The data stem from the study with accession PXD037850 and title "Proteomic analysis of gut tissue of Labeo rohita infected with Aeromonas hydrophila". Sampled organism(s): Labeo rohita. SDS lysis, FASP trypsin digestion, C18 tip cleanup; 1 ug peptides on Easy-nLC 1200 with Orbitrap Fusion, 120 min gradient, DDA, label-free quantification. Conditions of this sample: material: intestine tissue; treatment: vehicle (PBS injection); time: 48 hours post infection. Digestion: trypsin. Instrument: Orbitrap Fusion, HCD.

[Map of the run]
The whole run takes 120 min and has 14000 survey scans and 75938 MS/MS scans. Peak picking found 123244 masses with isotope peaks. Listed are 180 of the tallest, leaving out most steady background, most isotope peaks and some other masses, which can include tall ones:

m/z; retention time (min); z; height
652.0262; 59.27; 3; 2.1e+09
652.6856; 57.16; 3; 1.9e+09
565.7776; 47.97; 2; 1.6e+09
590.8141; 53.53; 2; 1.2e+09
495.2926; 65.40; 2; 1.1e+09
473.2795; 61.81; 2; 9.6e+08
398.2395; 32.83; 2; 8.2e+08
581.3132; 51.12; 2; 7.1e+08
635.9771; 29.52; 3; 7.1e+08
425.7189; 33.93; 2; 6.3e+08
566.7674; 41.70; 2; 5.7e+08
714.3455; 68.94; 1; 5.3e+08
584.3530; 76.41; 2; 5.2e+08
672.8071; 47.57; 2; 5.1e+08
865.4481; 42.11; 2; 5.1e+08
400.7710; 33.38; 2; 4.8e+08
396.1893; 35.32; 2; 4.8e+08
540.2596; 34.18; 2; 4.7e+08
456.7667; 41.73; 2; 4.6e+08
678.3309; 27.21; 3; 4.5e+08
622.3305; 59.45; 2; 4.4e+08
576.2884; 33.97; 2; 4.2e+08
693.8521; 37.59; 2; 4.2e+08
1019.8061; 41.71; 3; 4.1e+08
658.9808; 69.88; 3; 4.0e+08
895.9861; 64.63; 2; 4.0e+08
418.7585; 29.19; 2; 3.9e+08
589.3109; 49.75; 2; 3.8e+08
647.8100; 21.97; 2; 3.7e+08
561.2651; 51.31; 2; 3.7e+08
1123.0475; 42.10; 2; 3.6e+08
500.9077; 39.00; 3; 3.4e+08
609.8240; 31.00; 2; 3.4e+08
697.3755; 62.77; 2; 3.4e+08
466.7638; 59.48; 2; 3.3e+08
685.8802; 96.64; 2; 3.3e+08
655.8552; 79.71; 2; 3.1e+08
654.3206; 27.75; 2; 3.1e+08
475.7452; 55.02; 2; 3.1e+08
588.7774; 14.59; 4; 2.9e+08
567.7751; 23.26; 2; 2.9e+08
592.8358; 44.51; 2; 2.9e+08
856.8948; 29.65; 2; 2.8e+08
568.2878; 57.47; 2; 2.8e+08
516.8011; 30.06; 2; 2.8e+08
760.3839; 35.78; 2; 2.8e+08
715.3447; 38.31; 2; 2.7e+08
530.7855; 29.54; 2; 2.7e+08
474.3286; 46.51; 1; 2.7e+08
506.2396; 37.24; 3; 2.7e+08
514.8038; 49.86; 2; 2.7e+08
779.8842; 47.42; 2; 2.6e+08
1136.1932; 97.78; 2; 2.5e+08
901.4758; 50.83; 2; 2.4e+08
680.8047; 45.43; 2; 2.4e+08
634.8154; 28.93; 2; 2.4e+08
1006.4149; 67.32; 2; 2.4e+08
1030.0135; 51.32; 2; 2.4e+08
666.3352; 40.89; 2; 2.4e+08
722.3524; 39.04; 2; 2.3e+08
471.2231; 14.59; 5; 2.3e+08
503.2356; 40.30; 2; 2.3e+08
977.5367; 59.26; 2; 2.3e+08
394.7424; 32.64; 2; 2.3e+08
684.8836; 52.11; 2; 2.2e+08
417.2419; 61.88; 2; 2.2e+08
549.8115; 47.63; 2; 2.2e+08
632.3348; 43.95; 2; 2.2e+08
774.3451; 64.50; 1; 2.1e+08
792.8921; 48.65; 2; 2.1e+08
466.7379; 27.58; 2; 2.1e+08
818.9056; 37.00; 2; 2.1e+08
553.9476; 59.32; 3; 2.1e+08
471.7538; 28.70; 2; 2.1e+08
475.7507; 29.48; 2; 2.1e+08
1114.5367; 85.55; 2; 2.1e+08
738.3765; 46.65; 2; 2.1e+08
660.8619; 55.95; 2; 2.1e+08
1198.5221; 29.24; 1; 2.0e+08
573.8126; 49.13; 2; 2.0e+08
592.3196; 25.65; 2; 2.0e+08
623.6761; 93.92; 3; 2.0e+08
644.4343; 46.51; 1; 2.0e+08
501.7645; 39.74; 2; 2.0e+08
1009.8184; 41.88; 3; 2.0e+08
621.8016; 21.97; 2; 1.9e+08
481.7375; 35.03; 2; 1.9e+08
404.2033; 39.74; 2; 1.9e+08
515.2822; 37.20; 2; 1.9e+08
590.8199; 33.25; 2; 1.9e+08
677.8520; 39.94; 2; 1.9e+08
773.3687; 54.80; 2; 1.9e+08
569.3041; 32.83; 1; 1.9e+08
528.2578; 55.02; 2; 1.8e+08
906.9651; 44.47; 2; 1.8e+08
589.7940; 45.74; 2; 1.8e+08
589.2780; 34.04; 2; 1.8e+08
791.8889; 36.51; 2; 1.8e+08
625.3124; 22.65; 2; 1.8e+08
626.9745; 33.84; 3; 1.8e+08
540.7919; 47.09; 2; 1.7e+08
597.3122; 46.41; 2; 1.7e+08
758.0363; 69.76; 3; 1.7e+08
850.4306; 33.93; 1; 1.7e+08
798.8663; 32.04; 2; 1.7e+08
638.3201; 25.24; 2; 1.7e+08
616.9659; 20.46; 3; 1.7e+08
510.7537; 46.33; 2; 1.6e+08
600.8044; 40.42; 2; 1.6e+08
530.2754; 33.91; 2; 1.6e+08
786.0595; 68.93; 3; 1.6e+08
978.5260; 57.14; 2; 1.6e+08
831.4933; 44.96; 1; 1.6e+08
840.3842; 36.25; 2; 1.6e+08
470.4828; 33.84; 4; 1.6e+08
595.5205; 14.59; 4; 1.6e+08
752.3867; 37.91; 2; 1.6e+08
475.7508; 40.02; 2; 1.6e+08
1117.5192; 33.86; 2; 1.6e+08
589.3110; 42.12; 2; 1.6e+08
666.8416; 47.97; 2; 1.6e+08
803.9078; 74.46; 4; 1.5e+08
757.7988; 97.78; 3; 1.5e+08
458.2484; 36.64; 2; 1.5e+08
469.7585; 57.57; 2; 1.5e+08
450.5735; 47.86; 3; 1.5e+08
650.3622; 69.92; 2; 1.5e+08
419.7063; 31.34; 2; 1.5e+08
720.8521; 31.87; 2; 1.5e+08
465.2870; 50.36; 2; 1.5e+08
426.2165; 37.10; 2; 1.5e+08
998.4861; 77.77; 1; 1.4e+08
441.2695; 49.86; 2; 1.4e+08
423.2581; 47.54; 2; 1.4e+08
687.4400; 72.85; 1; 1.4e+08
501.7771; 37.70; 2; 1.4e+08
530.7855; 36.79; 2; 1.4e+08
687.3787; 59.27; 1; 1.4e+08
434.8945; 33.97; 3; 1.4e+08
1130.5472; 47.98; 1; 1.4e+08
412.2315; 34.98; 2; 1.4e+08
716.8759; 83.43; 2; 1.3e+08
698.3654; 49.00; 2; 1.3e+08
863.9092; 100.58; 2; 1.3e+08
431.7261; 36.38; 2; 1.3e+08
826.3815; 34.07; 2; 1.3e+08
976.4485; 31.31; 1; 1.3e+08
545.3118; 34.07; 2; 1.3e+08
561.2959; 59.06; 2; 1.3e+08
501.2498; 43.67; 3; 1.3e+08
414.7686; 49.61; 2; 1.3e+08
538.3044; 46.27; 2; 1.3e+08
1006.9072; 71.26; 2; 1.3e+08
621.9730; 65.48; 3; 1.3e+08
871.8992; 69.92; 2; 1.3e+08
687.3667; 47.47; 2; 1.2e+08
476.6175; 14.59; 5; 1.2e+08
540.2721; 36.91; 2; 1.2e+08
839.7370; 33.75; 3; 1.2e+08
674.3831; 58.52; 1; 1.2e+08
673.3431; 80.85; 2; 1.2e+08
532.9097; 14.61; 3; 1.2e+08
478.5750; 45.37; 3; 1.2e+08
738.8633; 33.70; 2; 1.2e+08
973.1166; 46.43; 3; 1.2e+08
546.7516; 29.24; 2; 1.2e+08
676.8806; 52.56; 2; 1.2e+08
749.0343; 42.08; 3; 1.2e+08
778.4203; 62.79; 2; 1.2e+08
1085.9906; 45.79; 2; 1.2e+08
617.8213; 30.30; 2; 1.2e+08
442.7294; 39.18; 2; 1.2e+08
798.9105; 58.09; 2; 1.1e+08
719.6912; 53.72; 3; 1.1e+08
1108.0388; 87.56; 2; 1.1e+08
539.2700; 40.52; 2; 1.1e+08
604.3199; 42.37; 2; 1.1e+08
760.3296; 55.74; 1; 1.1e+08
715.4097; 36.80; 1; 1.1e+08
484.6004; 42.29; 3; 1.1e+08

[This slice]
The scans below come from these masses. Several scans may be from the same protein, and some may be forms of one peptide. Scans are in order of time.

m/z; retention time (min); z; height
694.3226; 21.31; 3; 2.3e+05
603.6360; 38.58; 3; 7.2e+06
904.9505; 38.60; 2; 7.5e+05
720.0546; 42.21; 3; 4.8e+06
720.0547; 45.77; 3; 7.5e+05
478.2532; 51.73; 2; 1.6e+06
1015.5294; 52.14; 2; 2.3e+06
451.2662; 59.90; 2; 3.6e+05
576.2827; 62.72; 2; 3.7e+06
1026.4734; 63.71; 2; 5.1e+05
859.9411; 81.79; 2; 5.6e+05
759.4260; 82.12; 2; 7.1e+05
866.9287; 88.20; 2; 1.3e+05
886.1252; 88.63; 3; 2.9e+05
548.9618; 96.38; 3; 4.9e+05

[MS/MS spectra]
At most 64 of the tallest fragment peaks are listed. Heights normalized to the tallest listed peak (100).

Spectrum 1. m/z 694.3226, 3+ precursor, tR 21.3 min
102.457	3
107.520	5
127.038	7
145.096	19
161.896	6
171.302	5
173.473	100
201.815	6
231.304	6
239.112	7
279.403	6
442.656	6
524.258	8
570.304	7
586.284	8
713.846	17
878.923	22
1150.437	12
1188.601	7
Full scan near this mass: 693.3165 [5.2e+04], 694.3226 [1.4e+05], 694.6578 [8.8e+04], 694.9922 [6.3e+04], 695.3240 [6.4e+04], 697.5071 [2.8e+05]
First choice: no reliable match

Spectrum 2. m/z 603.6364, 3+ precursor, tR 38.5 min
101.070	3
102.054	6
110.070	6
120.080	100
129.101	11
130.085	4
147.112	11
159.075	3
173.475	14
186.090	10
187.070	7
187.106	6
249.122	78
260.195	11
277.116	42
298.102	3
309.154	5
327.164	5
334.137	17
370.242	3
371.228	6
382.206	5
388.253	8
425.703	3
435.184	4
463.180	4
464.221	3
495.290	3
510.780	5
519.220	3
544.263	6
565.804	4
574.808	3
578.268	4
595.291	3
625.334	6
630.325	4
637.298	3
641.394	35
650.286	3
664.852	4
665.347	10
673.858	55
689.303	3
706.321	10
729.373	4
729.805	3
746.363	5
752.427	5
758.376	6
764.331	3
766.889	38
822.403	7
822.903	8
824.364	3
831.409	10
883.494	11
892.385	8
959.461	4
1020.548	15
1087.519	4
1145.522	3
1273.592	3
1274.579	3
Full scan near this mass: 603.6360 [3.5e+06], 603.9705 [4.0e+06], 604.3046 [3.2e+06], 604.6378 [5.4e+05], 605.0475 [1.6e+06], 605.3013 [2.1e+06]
First choice: FEGEPTQHNQPGVQLK
Certainty: firm, 99%
Source protein: Septin (ROHU_032320, A0A498LGV3)
Peaks accounted for: imm(F) 120.080, a2 249.122, y12++ 673.858, b2 277.116, y14++ 766.889, y6 641.394, b3 334.137, y9 1020.548, y1-H2O 129.101, y2 260.195, y8 883.494, y1 147.112, internal-PTQHNQ 706.321, y15++ 831.409, y12-NH3++ 665.347, y3 388.253, y15-NH3++ 822.903, y15-H2O++ 822.403, internal-EG 187.070, y3-NH3 371.228, imm(E) 102.054, y14-NH3++ 758.376, y11++ 625.334, imm(H) 110.070, y7-NH3 752.427, internal-PTQ 327.164, internal-QPGV 382.206, internal-PTQ-H2O 309.154, y9++ 510.780, b4 463.180, internal-PTQHN 578.268, y1-NH3 130.085, y13-H2O++ 729.373, a4 435.184, y12-H2O++ 664.852, imm(Q) 101.070, y3-H2O 370.242, internal-PGVQL 495.290, internal-EG-CO 159.075, y10++ 574.808, internal-PTQH 464.221

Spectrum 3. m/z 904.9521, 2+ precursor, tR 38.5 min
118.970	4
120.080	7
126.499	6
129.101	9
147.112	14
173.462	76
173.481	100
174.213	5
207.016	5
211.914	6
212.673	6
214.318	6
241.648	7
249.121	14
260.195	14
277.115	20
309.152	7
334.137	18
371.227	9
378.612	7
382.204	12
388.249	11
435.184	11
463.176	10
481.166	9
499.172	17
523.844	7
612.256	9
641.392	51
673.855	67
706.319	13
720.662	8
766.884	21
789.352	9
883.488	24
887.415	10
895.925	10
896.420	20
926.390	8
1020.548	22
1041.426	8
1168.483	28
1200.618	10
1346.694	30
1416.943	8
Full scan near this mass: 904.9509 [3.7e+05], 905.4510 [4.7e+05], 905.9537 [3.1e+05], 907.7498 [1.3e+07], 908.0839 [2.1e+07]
Same neutral mass as scan 2, at another charge and at about the same time. Shared peaks include scan 2's y1, y2, y3, y6, y8, y9, y12++ and y14++.
First choice: FEGEPTQHNQPGVQLK
Certainty: firm, 99%
Source protein: Septin (ROHU_032320, A0A498LGV3)
Peaks accounted for: y12++ 673.855, y6 641.392, y12 1346.694, b10 1168.483, y8 883.488, y9 1020.548, y14++ 766.884, b2 277.115, p-NH3++ 896.420, b3 334.137, a2 249.121, y1 147.112, y2 260.195, internal-PTQHNQ 706.319, internal-QPGV 382.204, y3 388.249, a4 435.184, b4 463.176, p-H2O++ 895.925, y1-H2O 129.101, y3-NH3 371.227, b8 926.390, imm(F) 120.080

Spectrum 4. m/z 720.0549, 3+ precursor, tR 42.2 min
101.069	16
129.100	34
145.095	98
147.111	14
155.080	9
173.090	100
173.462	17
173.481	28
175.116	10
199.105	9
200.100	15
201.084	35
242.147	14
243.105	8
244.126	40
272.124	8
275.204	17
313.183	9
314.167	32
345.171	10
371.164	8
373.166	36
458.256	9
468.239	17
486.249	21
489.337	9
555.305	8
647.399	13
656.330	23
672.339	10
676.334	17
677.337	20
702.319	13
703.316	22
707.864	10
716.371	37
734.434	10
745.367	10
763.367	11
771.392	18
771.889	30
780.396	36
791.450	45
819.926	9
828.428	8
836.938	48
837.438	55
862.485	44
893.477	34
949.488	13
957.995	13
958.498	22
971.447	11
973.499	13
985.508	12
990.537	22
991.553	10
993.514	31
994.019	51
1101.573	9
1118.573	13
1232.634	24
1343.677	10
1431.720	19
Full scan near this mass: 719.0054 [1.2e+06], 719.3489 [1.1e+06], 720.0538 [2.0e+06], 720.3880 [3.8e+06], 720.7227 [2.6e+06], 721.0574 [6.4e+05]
First choice: TAAELLQAQNQQAGSSATLKK
Certainty: firm, 99%
Source protein: Septin (ROHU_032320, A0A498LGV3)
Peaks accounted for: b2 173.090, a2 145.095, y16++ iso1 837.438, y19++ iso1 994.019, y16++ 836.938, y8 791.450, y9 862.485, b3 244.126, y14++ 716.371, b4 373.166, y15++ 780.396, internal-AE 201.084, y1-H2O 129.100, y17++ 893.477, internal-AEL 314.167, y19++ 993.514, y15-NH3++ 771.889, y12 1232.634, y10 990.537, y18++ iso1 958.498, b5 486.249, y15-H2O++ 771.392, y2 275.204, b5-H2O 468.239, imm(Q) 101.069, internal-QA 200.100, y1 147.111, internal-LQ 242.147, y6 647.399, y18++ 957.995, y18-NH3++ 949.488, y13-NH3++ 672.339, y13-NH3 1343.677, y14-NH3++ 707.864, a4 345.171, y7 734.434, b2-H2O 155.080, a5 458.256, internal-LQA 313.183, y4 489.337, y11-NH3 1101.573, y16-NH3++ 828.428, internal-QNQ 371.164, internal-QN 243.105

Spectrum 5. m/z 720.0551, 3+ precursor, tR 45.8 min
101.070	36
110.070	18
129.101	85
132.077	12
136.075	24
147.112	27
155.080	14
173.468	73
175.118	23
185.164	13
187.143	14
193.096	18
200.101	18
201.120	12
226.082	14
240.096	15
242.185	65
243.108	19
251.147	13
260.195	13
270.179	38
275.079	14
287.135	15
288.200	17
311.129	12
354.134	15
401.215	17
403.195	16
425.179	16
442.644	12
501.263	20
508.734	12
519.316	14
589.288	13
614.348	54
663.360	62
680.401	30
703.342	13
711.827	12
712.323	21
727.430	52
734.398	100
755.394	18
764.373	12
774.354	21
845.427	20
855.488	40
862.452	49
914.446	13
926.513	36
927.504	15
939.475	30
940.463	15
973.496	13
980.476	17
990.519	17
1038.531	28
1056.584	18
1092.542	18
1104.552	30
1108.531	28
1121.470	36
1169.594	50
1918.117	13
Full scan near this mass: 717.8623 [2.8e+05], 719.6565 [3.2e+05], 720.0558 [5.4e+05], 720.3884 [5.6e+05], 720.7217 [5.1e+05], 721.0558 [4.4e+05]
First choice: KTAAELLQAQNQQAGSSATLK
Certainty: firm, 99%
Source protein: Septin (ROHU_032320, A0A498LGV3)
Peaks accounted for: y8 734.398, y1-H2O 129.101, y2-H2O 242.185, y7 663.360, b6 614.348, b7 727.430, y9 862.452, b8 855.488, b9 926.513, imm(Q) 101.070, y11 1104.552, y1 147.112, b5 501.263, y9-NH3 845.427, y10 990.519, y5 519.316, y10-NH3 973.496, y2 260.195

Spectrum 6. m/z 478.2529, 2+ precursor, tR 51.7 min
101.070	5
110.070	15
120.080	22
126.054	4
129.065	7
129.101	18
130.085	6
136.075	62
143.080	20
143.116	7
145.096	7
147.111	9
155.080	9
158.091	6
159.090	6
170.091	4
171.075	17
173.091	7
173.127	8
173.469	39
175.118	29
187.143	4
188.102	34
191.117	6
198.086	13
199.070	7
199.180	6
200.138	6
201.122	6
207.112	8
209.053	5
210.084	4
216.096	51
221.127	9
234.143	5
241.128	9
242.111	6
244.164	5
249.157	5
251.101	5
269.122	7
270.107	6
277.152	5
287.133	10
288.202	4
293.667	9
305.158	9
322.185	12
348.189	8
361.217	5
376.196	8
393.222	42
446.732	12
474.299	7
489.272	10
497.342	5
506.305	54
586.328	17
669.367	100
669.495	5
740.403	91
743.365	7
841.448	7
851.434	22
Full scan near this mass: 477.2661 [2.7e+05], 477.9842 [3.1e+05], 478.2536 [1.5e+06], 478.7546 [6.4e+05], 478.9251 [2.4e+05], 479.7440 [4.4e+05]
First choice: NTAYLAFR
Certainty: firm, 99%
Source protein: Cytosolic arginine sensor for mTORC1 subunit 1 (ROHU_032471, A0A498LG10)
Peaks accounted for: y5 669.367, y6 740.403, imm(Y) 136.075, y4 506.305, b2 216.096, y3 393.222, a2 188.102, y1 175.118, imm(F) 120.080, b2-H2O 198.086, y2 322.185, b3 287.133, y2-NH3 305.158, internal-TA-H2O 155.080, y3-NH3 376.196, internal-AYL 348.189, internal-TA 173.091, b2-NH3 199.070, b3-H2O 269.122, y7 841.448, internal-TA-CO 145.096, b3-NH3 270.107, y1-NH3 158.091, internal-YL 277.152, internal-YL-CO 249.157

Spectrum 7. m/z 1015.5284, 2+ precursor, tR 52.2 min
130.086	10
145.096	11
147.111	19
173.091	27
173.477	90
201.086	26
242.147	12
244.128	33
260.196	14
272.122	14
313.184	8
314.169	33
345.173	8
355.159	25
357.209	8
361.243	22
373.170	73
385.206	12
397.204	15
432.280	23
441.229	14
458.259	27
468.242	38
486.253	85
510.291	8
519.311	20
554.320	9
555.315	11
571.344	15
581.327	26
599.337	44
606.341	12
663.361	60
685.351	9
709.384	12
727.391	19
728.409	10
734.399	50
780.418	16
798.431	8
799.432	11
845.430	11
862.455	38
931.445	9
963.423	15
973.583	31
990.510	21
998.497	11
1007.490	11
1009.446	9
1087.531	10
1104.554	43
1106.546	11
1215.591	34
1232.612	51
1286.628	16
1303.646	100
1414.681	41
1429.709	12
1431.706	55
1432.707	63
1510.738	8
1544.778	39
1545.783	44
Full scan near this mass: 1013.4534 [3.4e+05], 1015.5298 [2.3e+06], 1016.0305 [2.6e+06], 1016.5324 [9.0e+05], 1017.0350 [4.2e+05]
Compared with scan 4, this peptide measures about 128.10 Da lighter. Recurring here: that scan's b2, b3, b4, b5 and y1. Shifted by that mass: that scan's y4 to 361.243 (y3 here), y6 to 519.311 (y5 here), y7 to 606.341 (y6 here), y8 to 663.361 (y7 here), y9 to 734.399 (y8 here).
First choice: TAAELLQAQNQQAGSSATLK
Certainty: firm, 99%
Source protein: Septin (ROHU_032320, A0A498LGV3)
Peaks accounted for: y13 1303.646, b5 486.253, b4 373.170, y14 iso1 1432.707, y7 663.361, y14 1431.706, y12 1232.612, y8 734.399, b6 599.337, y15 iso1 1545.783, y11 1104.554, y14-NH3 1414.681, y15 1544.778, b5-H2O 468.242, y9 862.455, y12-NH3 1215.591, b3 244.128, internal-AEL 314.169, b2 173.091, a5 458.259, b6-H2O 581.327, internal-AE 201.086, b4-H2O 355.159, y4 432.280, y3 361.243, y10 990.510, y5 519.311, b7 727.391, y1 147.111, b8-H2O 780.418, y13-NH3 1286.628, a6 571.344, internal-AAE 272.122, y2 260.196, b7-H2O 709.384, internal-AAEL 385.206, y6 606.341, internal-LQ 242.147, a2 145.096, y9-NH3 845.430, y11-NH3 1087.531, y1-NH3 130.086, a4 345.173, b8 798.431, internal-LQA 313.184

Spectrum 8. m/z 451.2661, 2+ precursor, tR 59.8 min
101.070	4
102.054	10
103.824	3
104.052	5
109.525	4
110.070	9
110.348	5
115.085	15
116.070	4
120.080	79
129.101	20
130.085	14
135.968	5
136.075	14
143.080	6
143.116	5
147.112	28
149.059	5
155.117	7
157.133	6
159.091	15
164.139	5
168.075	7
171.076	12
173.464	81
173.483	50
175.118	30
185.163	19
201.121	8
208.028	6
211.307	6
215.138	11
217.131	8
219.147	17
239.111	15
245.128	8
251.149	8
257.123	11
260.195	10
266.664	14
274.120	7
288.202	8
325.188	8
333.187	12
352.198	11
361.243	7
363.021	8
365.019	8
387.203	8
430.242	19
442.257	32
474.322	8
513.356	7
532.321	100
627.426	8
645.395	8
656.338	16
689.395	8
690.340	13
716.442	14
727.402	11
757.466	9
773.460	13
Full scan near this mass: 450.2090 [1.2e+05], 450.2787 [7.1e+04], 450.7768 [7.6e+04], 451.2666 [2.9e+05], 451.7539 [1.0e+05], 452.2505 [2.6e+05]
First choice: QGAIPFIR
Certainty: firm, 99%
Source protein: Fatty-acid amide hydrolase 1 (H4Q32_011697, A0ABQ8MK17)
Peaks accounted for: y4 532.321, imm(F) 120.080, p-H2O++ 442.257, y1 175.118, b3-H2O 239.111, y4++ 266.664, y6 716.442, y7 773.460, b7 727.402, b3 257.123, b4-H2O 352.198, y2 288.202, b2-H2O 168.075, a1 101.070

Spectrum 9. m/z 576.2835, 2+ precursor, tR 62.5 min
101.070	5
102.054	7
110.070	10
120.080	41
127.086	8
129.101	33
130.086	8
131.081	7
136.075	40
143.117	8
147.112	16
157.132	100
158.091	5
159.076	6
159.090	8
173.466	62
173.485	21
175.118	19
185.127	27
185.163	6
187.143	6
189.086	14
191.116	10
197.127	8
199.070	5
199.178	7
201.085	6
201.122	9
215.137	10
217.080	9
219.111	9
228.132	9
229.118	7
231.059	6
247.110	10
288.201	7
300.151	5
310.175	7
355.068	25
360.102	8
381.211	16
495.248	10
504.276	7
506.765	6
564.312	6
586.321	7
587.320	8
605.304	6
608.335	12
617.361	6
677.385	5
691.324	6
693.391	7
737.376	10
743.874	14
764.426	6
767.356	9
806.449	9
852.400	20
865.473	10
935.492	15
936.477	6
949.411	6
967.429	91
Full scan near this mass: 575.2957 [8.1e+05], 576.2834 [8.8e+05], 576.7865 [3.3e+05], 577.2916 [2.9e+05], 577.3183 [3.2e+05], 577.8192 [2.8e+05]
First choice: ALDDELNSFK
Certainty: firm, 99%
Source protein: Septin (ROHU_032320, A0A498LGV3)
Peaks accounted for: a2 157.132, y8 967.429, imm(F) 120.080, y1-H2O 129.101, b2 185.127, y7 852.400, y1 147.112, y3 381.211, y5 608.335, y4 495.248, y6 737.376, y1-NH3 130.086, internal-DDE 360.102, imm(E) 102.054, y8-H2O 949.411, b3 300.151

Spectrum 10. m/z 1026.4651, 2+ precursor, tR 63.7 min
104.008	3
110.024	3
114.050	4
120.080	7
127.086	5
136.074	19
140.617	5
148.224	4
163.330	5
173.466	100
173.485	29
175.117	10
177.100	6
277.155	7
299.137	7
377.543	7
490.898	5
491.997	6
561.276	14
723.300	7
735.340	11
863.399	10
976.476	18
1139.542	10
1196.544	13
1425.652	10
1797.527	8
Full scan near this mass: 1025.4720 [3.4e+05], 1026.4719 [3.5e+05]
First choice: IGYYENDGYLQSSPSMAR picked at isotope +1
Certainty: good, 90%
Source protein: Fatty-acid amide hydrolase 1 (H4Q32_011697, A0ABQ8MK17)
Peaks accounted for: imm(Y) 136.074, y9 976.476, y5 561.276, y7 735.340, y1 175.117, y10 1139.542, y8 863.399, b6-NH3 723.300

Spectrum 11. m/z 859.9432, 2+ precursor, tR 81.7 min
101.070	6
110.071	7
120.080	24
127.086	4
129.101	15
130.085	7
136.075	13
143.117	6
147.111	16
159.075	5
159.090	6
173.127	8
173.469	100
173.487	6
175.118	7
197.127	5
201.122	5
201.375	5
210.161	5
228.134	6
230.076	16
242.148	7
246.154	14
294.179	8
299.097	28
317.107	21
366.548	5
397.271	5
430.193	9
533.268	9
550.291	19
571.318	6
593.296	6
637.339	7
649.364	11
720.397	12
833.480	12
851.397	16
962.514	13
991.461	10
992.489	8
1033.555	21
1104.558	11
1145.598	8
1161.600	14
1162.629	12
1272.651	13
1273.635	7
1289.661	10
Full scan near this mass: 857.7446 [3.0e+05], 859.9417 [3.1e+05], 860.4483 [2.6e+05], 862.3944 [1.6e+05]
First choice: DNSLQQAELAVQQFK
Certainty: firm, 99%
Source protein: Fatty-acid amide hydrolase 1 (H4Q32_011697, A0ABQ8MK17)
Peaks accounted for: b3-H2O 299.097, imm(F) 120.080, y9 1033.555, b3 317.107, y4 550.291, y1 147.111, b2 230.076, y1-H2O 129.101, y10 1161.600, y8 962.514, y11-NH3 1272.651, y7 833.480, y6 720.397, y5 649.364, y11 1289.661, y4-NH3 533.268, b4 430.193, y2 294.179, internal-SL-CO 173.127, y1-NH3 130.085, internal-LQ 242.148, internal-VQ 228.134, imm(Q) 101.070, internal-SL 201.122

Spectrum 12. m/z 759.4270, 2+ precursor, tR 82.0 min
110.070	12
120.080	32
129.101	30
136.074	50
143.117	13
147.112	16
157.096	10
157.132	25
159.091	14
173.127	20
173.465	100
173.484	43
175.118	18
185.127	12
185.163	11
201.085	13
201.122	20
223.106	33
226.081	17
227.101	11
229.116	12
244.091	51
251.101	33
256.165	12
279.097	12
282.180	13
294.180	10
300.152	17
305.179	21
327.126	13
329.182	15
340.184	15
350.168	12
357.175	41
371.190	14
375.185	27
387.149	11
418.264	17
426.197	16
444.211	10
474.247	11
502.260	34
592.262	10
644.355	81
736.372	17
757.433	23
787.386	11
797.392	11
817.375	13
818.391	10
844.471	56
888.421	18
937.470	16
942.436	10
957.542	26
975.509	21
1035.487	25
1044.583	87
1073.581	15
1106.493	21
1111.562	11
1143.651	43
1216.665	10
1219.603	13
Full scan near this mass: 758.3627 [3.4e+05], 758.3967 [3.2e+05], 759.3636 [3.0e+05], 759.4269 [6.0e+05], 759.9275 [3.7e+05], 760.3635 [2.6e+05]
First choice: SSSIVSLSLPELTGK
Certainty: firm, 99%
Source protein: Fatty-acid amide hydrolase 1 (H4Q32_011697, A0ABQ8MK17)
Peaks accounted for: y10 1044.583, y6 644.355, y8 844.471, b3-H2O 244.091, y11 1143.651, b4-H2O 357.175, y1-H2O 129.101, b4 375.185, y7 757.433, y3 305.179, y4 418.264, y1 147.112, internal-LPE 340.184, b5 474.247

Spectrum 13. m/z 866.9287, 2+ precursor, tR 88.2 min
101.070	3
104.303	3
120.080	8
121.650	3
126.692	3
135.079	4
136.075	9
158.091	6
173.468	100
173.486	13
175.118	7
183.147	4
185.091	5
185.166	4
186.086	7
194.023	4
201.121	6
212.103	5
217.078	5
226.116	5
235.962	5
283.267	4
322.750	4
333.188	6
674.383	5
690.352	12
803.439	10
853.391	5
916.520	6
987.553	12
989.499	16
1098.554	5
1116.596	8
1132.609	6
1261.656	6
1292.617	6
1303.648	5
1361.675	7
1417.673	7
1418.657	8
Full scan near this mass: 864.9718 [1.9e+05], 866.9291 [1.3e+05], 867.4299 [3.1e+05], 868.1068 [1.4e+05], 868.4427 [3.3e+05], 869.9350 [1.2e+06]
First choice: ESVDGEEALLGMDLVR
Certainty: firm, 99%
Source protein: Secernin-3 (H4Q32_007916, A0ABQ8MDM0)
Peaks accounted for: y6 690.352, y9 987.553, y7 803.439, y10 1116.596, y1 175.118, y13 1417.673, y8 916.520, y1-NH3 158.091, b2 217.078

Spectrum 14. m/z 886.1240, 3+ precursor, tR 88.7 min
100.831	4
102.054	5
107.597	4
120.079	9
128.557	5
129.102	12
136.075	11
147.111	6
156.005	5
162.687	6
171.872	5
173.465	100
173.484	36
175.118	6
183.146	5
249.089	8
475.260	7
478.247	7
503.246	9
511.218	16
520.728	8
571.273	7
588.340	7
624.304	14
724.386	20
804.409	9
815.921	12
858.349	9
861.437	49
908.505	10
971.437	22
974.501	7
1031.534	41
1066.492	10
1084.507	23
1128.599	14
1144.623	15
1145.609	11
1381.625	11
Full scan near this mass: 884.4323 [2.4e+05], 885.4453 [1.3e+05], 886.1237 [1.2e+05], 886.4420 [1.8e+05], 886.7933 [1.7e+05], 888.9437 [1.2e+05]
First choice: TPGGSSGGEGALIGGGGSILGIGTDIGGSVR
Certainty: good, 90%
Source protein: Fatty-acid amide hydrolase 1 (H4Q32_011697, A0ABQ8MK17)
Peaks accounted for: y9 861.437, y11 1031.534, b13 1084.507, b12 971.437, y12 1144.623, b18-H2O 1381.625, b13-H2O 1066.492, y8 804.409, b11 858.349, y10 974.501, y6 588.340, y5 475.260, y1 175.118, imm(E) 102.054

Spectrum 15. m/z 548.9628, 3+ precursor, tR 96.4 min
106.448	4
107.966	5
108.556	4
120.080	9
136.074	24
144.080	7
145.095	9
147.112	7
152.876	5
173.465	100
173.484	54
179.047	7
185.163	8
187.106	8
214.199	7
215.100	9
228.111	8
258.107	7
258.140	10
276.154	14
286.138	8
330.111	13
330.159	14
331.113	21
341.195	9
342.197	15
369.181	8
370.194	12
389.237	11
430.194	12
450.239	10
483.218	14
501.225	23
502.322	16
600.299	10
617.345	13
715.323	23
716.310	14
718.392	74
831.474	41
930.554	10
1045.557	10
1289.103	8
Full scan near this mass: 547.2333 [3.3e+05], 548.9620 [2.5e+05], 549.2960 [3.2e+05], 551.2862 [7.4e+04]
First choice: TAEQAVDVITDLLEK
Certainty: firm, 99%
Source protein: Secernin-3 (H4Q32_007916, A0ABQ8MDM0)
Peaks accounted for: y6 718.392, y7 831.474, b7 715.323, b5 501.225, y4 502.322, internal-DLL 342.197, b5-H2O 483.218, y2 276.154, y5 617.345, b4 430.194, y3 389.237, b6 600.299, y9 1045.557, y2-H2O 258.140, y8 930.554, internal-VD 215.100, a2 145.095, internal-AVD 286.138, internal-VD-CO 187.106, y1 147.112, internal-EQ 258.107

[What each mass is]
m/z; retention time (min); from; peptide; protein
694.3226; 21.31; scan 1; unlabelled; -
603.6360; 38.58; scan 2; FEGEPTQHNQPGVQLK; Septin (A0A498LGV3)
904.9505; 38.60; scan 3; FEGEPTQHNQPGVQLK; Septin (A0A498LGV3)
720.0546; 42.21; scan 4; TAAELLQAQNQQAGSSATLKK; Septin (A0A498LGV3)
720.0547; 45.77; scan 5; KTAAELLQAQNQQAGSSATLK; Septin (A0A498LGV3)
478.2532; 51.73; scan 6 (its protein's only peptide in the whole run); NTAYLAFR; Cytosolic arginine sensor for mTORC1 subunit 1 (A0A498LG10) (rests on one peptide)
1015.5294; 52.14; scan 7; TAAELLQAQNQQAGSSATLK; Septin (A0A498LGV3)
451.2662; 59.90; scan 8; QGAIPFIR; Fatty-acid amide hydrolase 1 (A0ABQ8MK17)
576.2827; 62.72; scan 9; ALDDELNSFK; Septin (A0A498LGV3)
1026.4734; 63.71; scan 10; IGYYENDGYLQSSPSMAR picked at isotope +1; Fatty-acid amide hydrolase 1 (A0ABQ8MK17)
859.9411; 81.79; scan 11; DNSLQQAELAVQQFK; Fatty-acid amide hydrolase 1 (A0ABQ8MK17)
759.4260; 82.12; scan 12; SSSIVSLSLPELTGK; Fatty-acid amide hydrolase 1 (A0ABQ8MK17)
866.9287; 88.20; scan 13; ESVDGEEALLGMDLVR; Secernin-3 (A0ABQ8MDM0)
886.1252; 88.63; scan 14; TPGGSSGGEGALIGGGGSILGIGTDIGGSVR; Fatty-acid amide hydrolase 1 (A0ABQ8MK17)
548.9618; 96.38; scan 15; TAEQAVDVITDLLEK; Secernin-3 (A0ABQ8MDM0)

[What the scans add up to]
- Scans 2, 3, 4, 5, 7 and 9: 5 peptides of Septin (ROHU_032320, A0A498LGV3). These scans cover residues 40-55, 361-370 and 373-394 of its 400 residues.
- Scans 8, 10, 11, 12 and 14: 5 peptides of Fatty-acid amide hydrolase 1 (H4Q32_011697, A0ABQ8MK17). These scans cover residues 55-69, 77-91, 185-192, 221-251 and 335-352 of its 566 residues.
- Scans 13 and 15: 2 peptides of Secernin-3 (H4Q32_007916, A0ABQ8MDM0). These scans cover residues 98-113 and 121-135 of its 418 residues.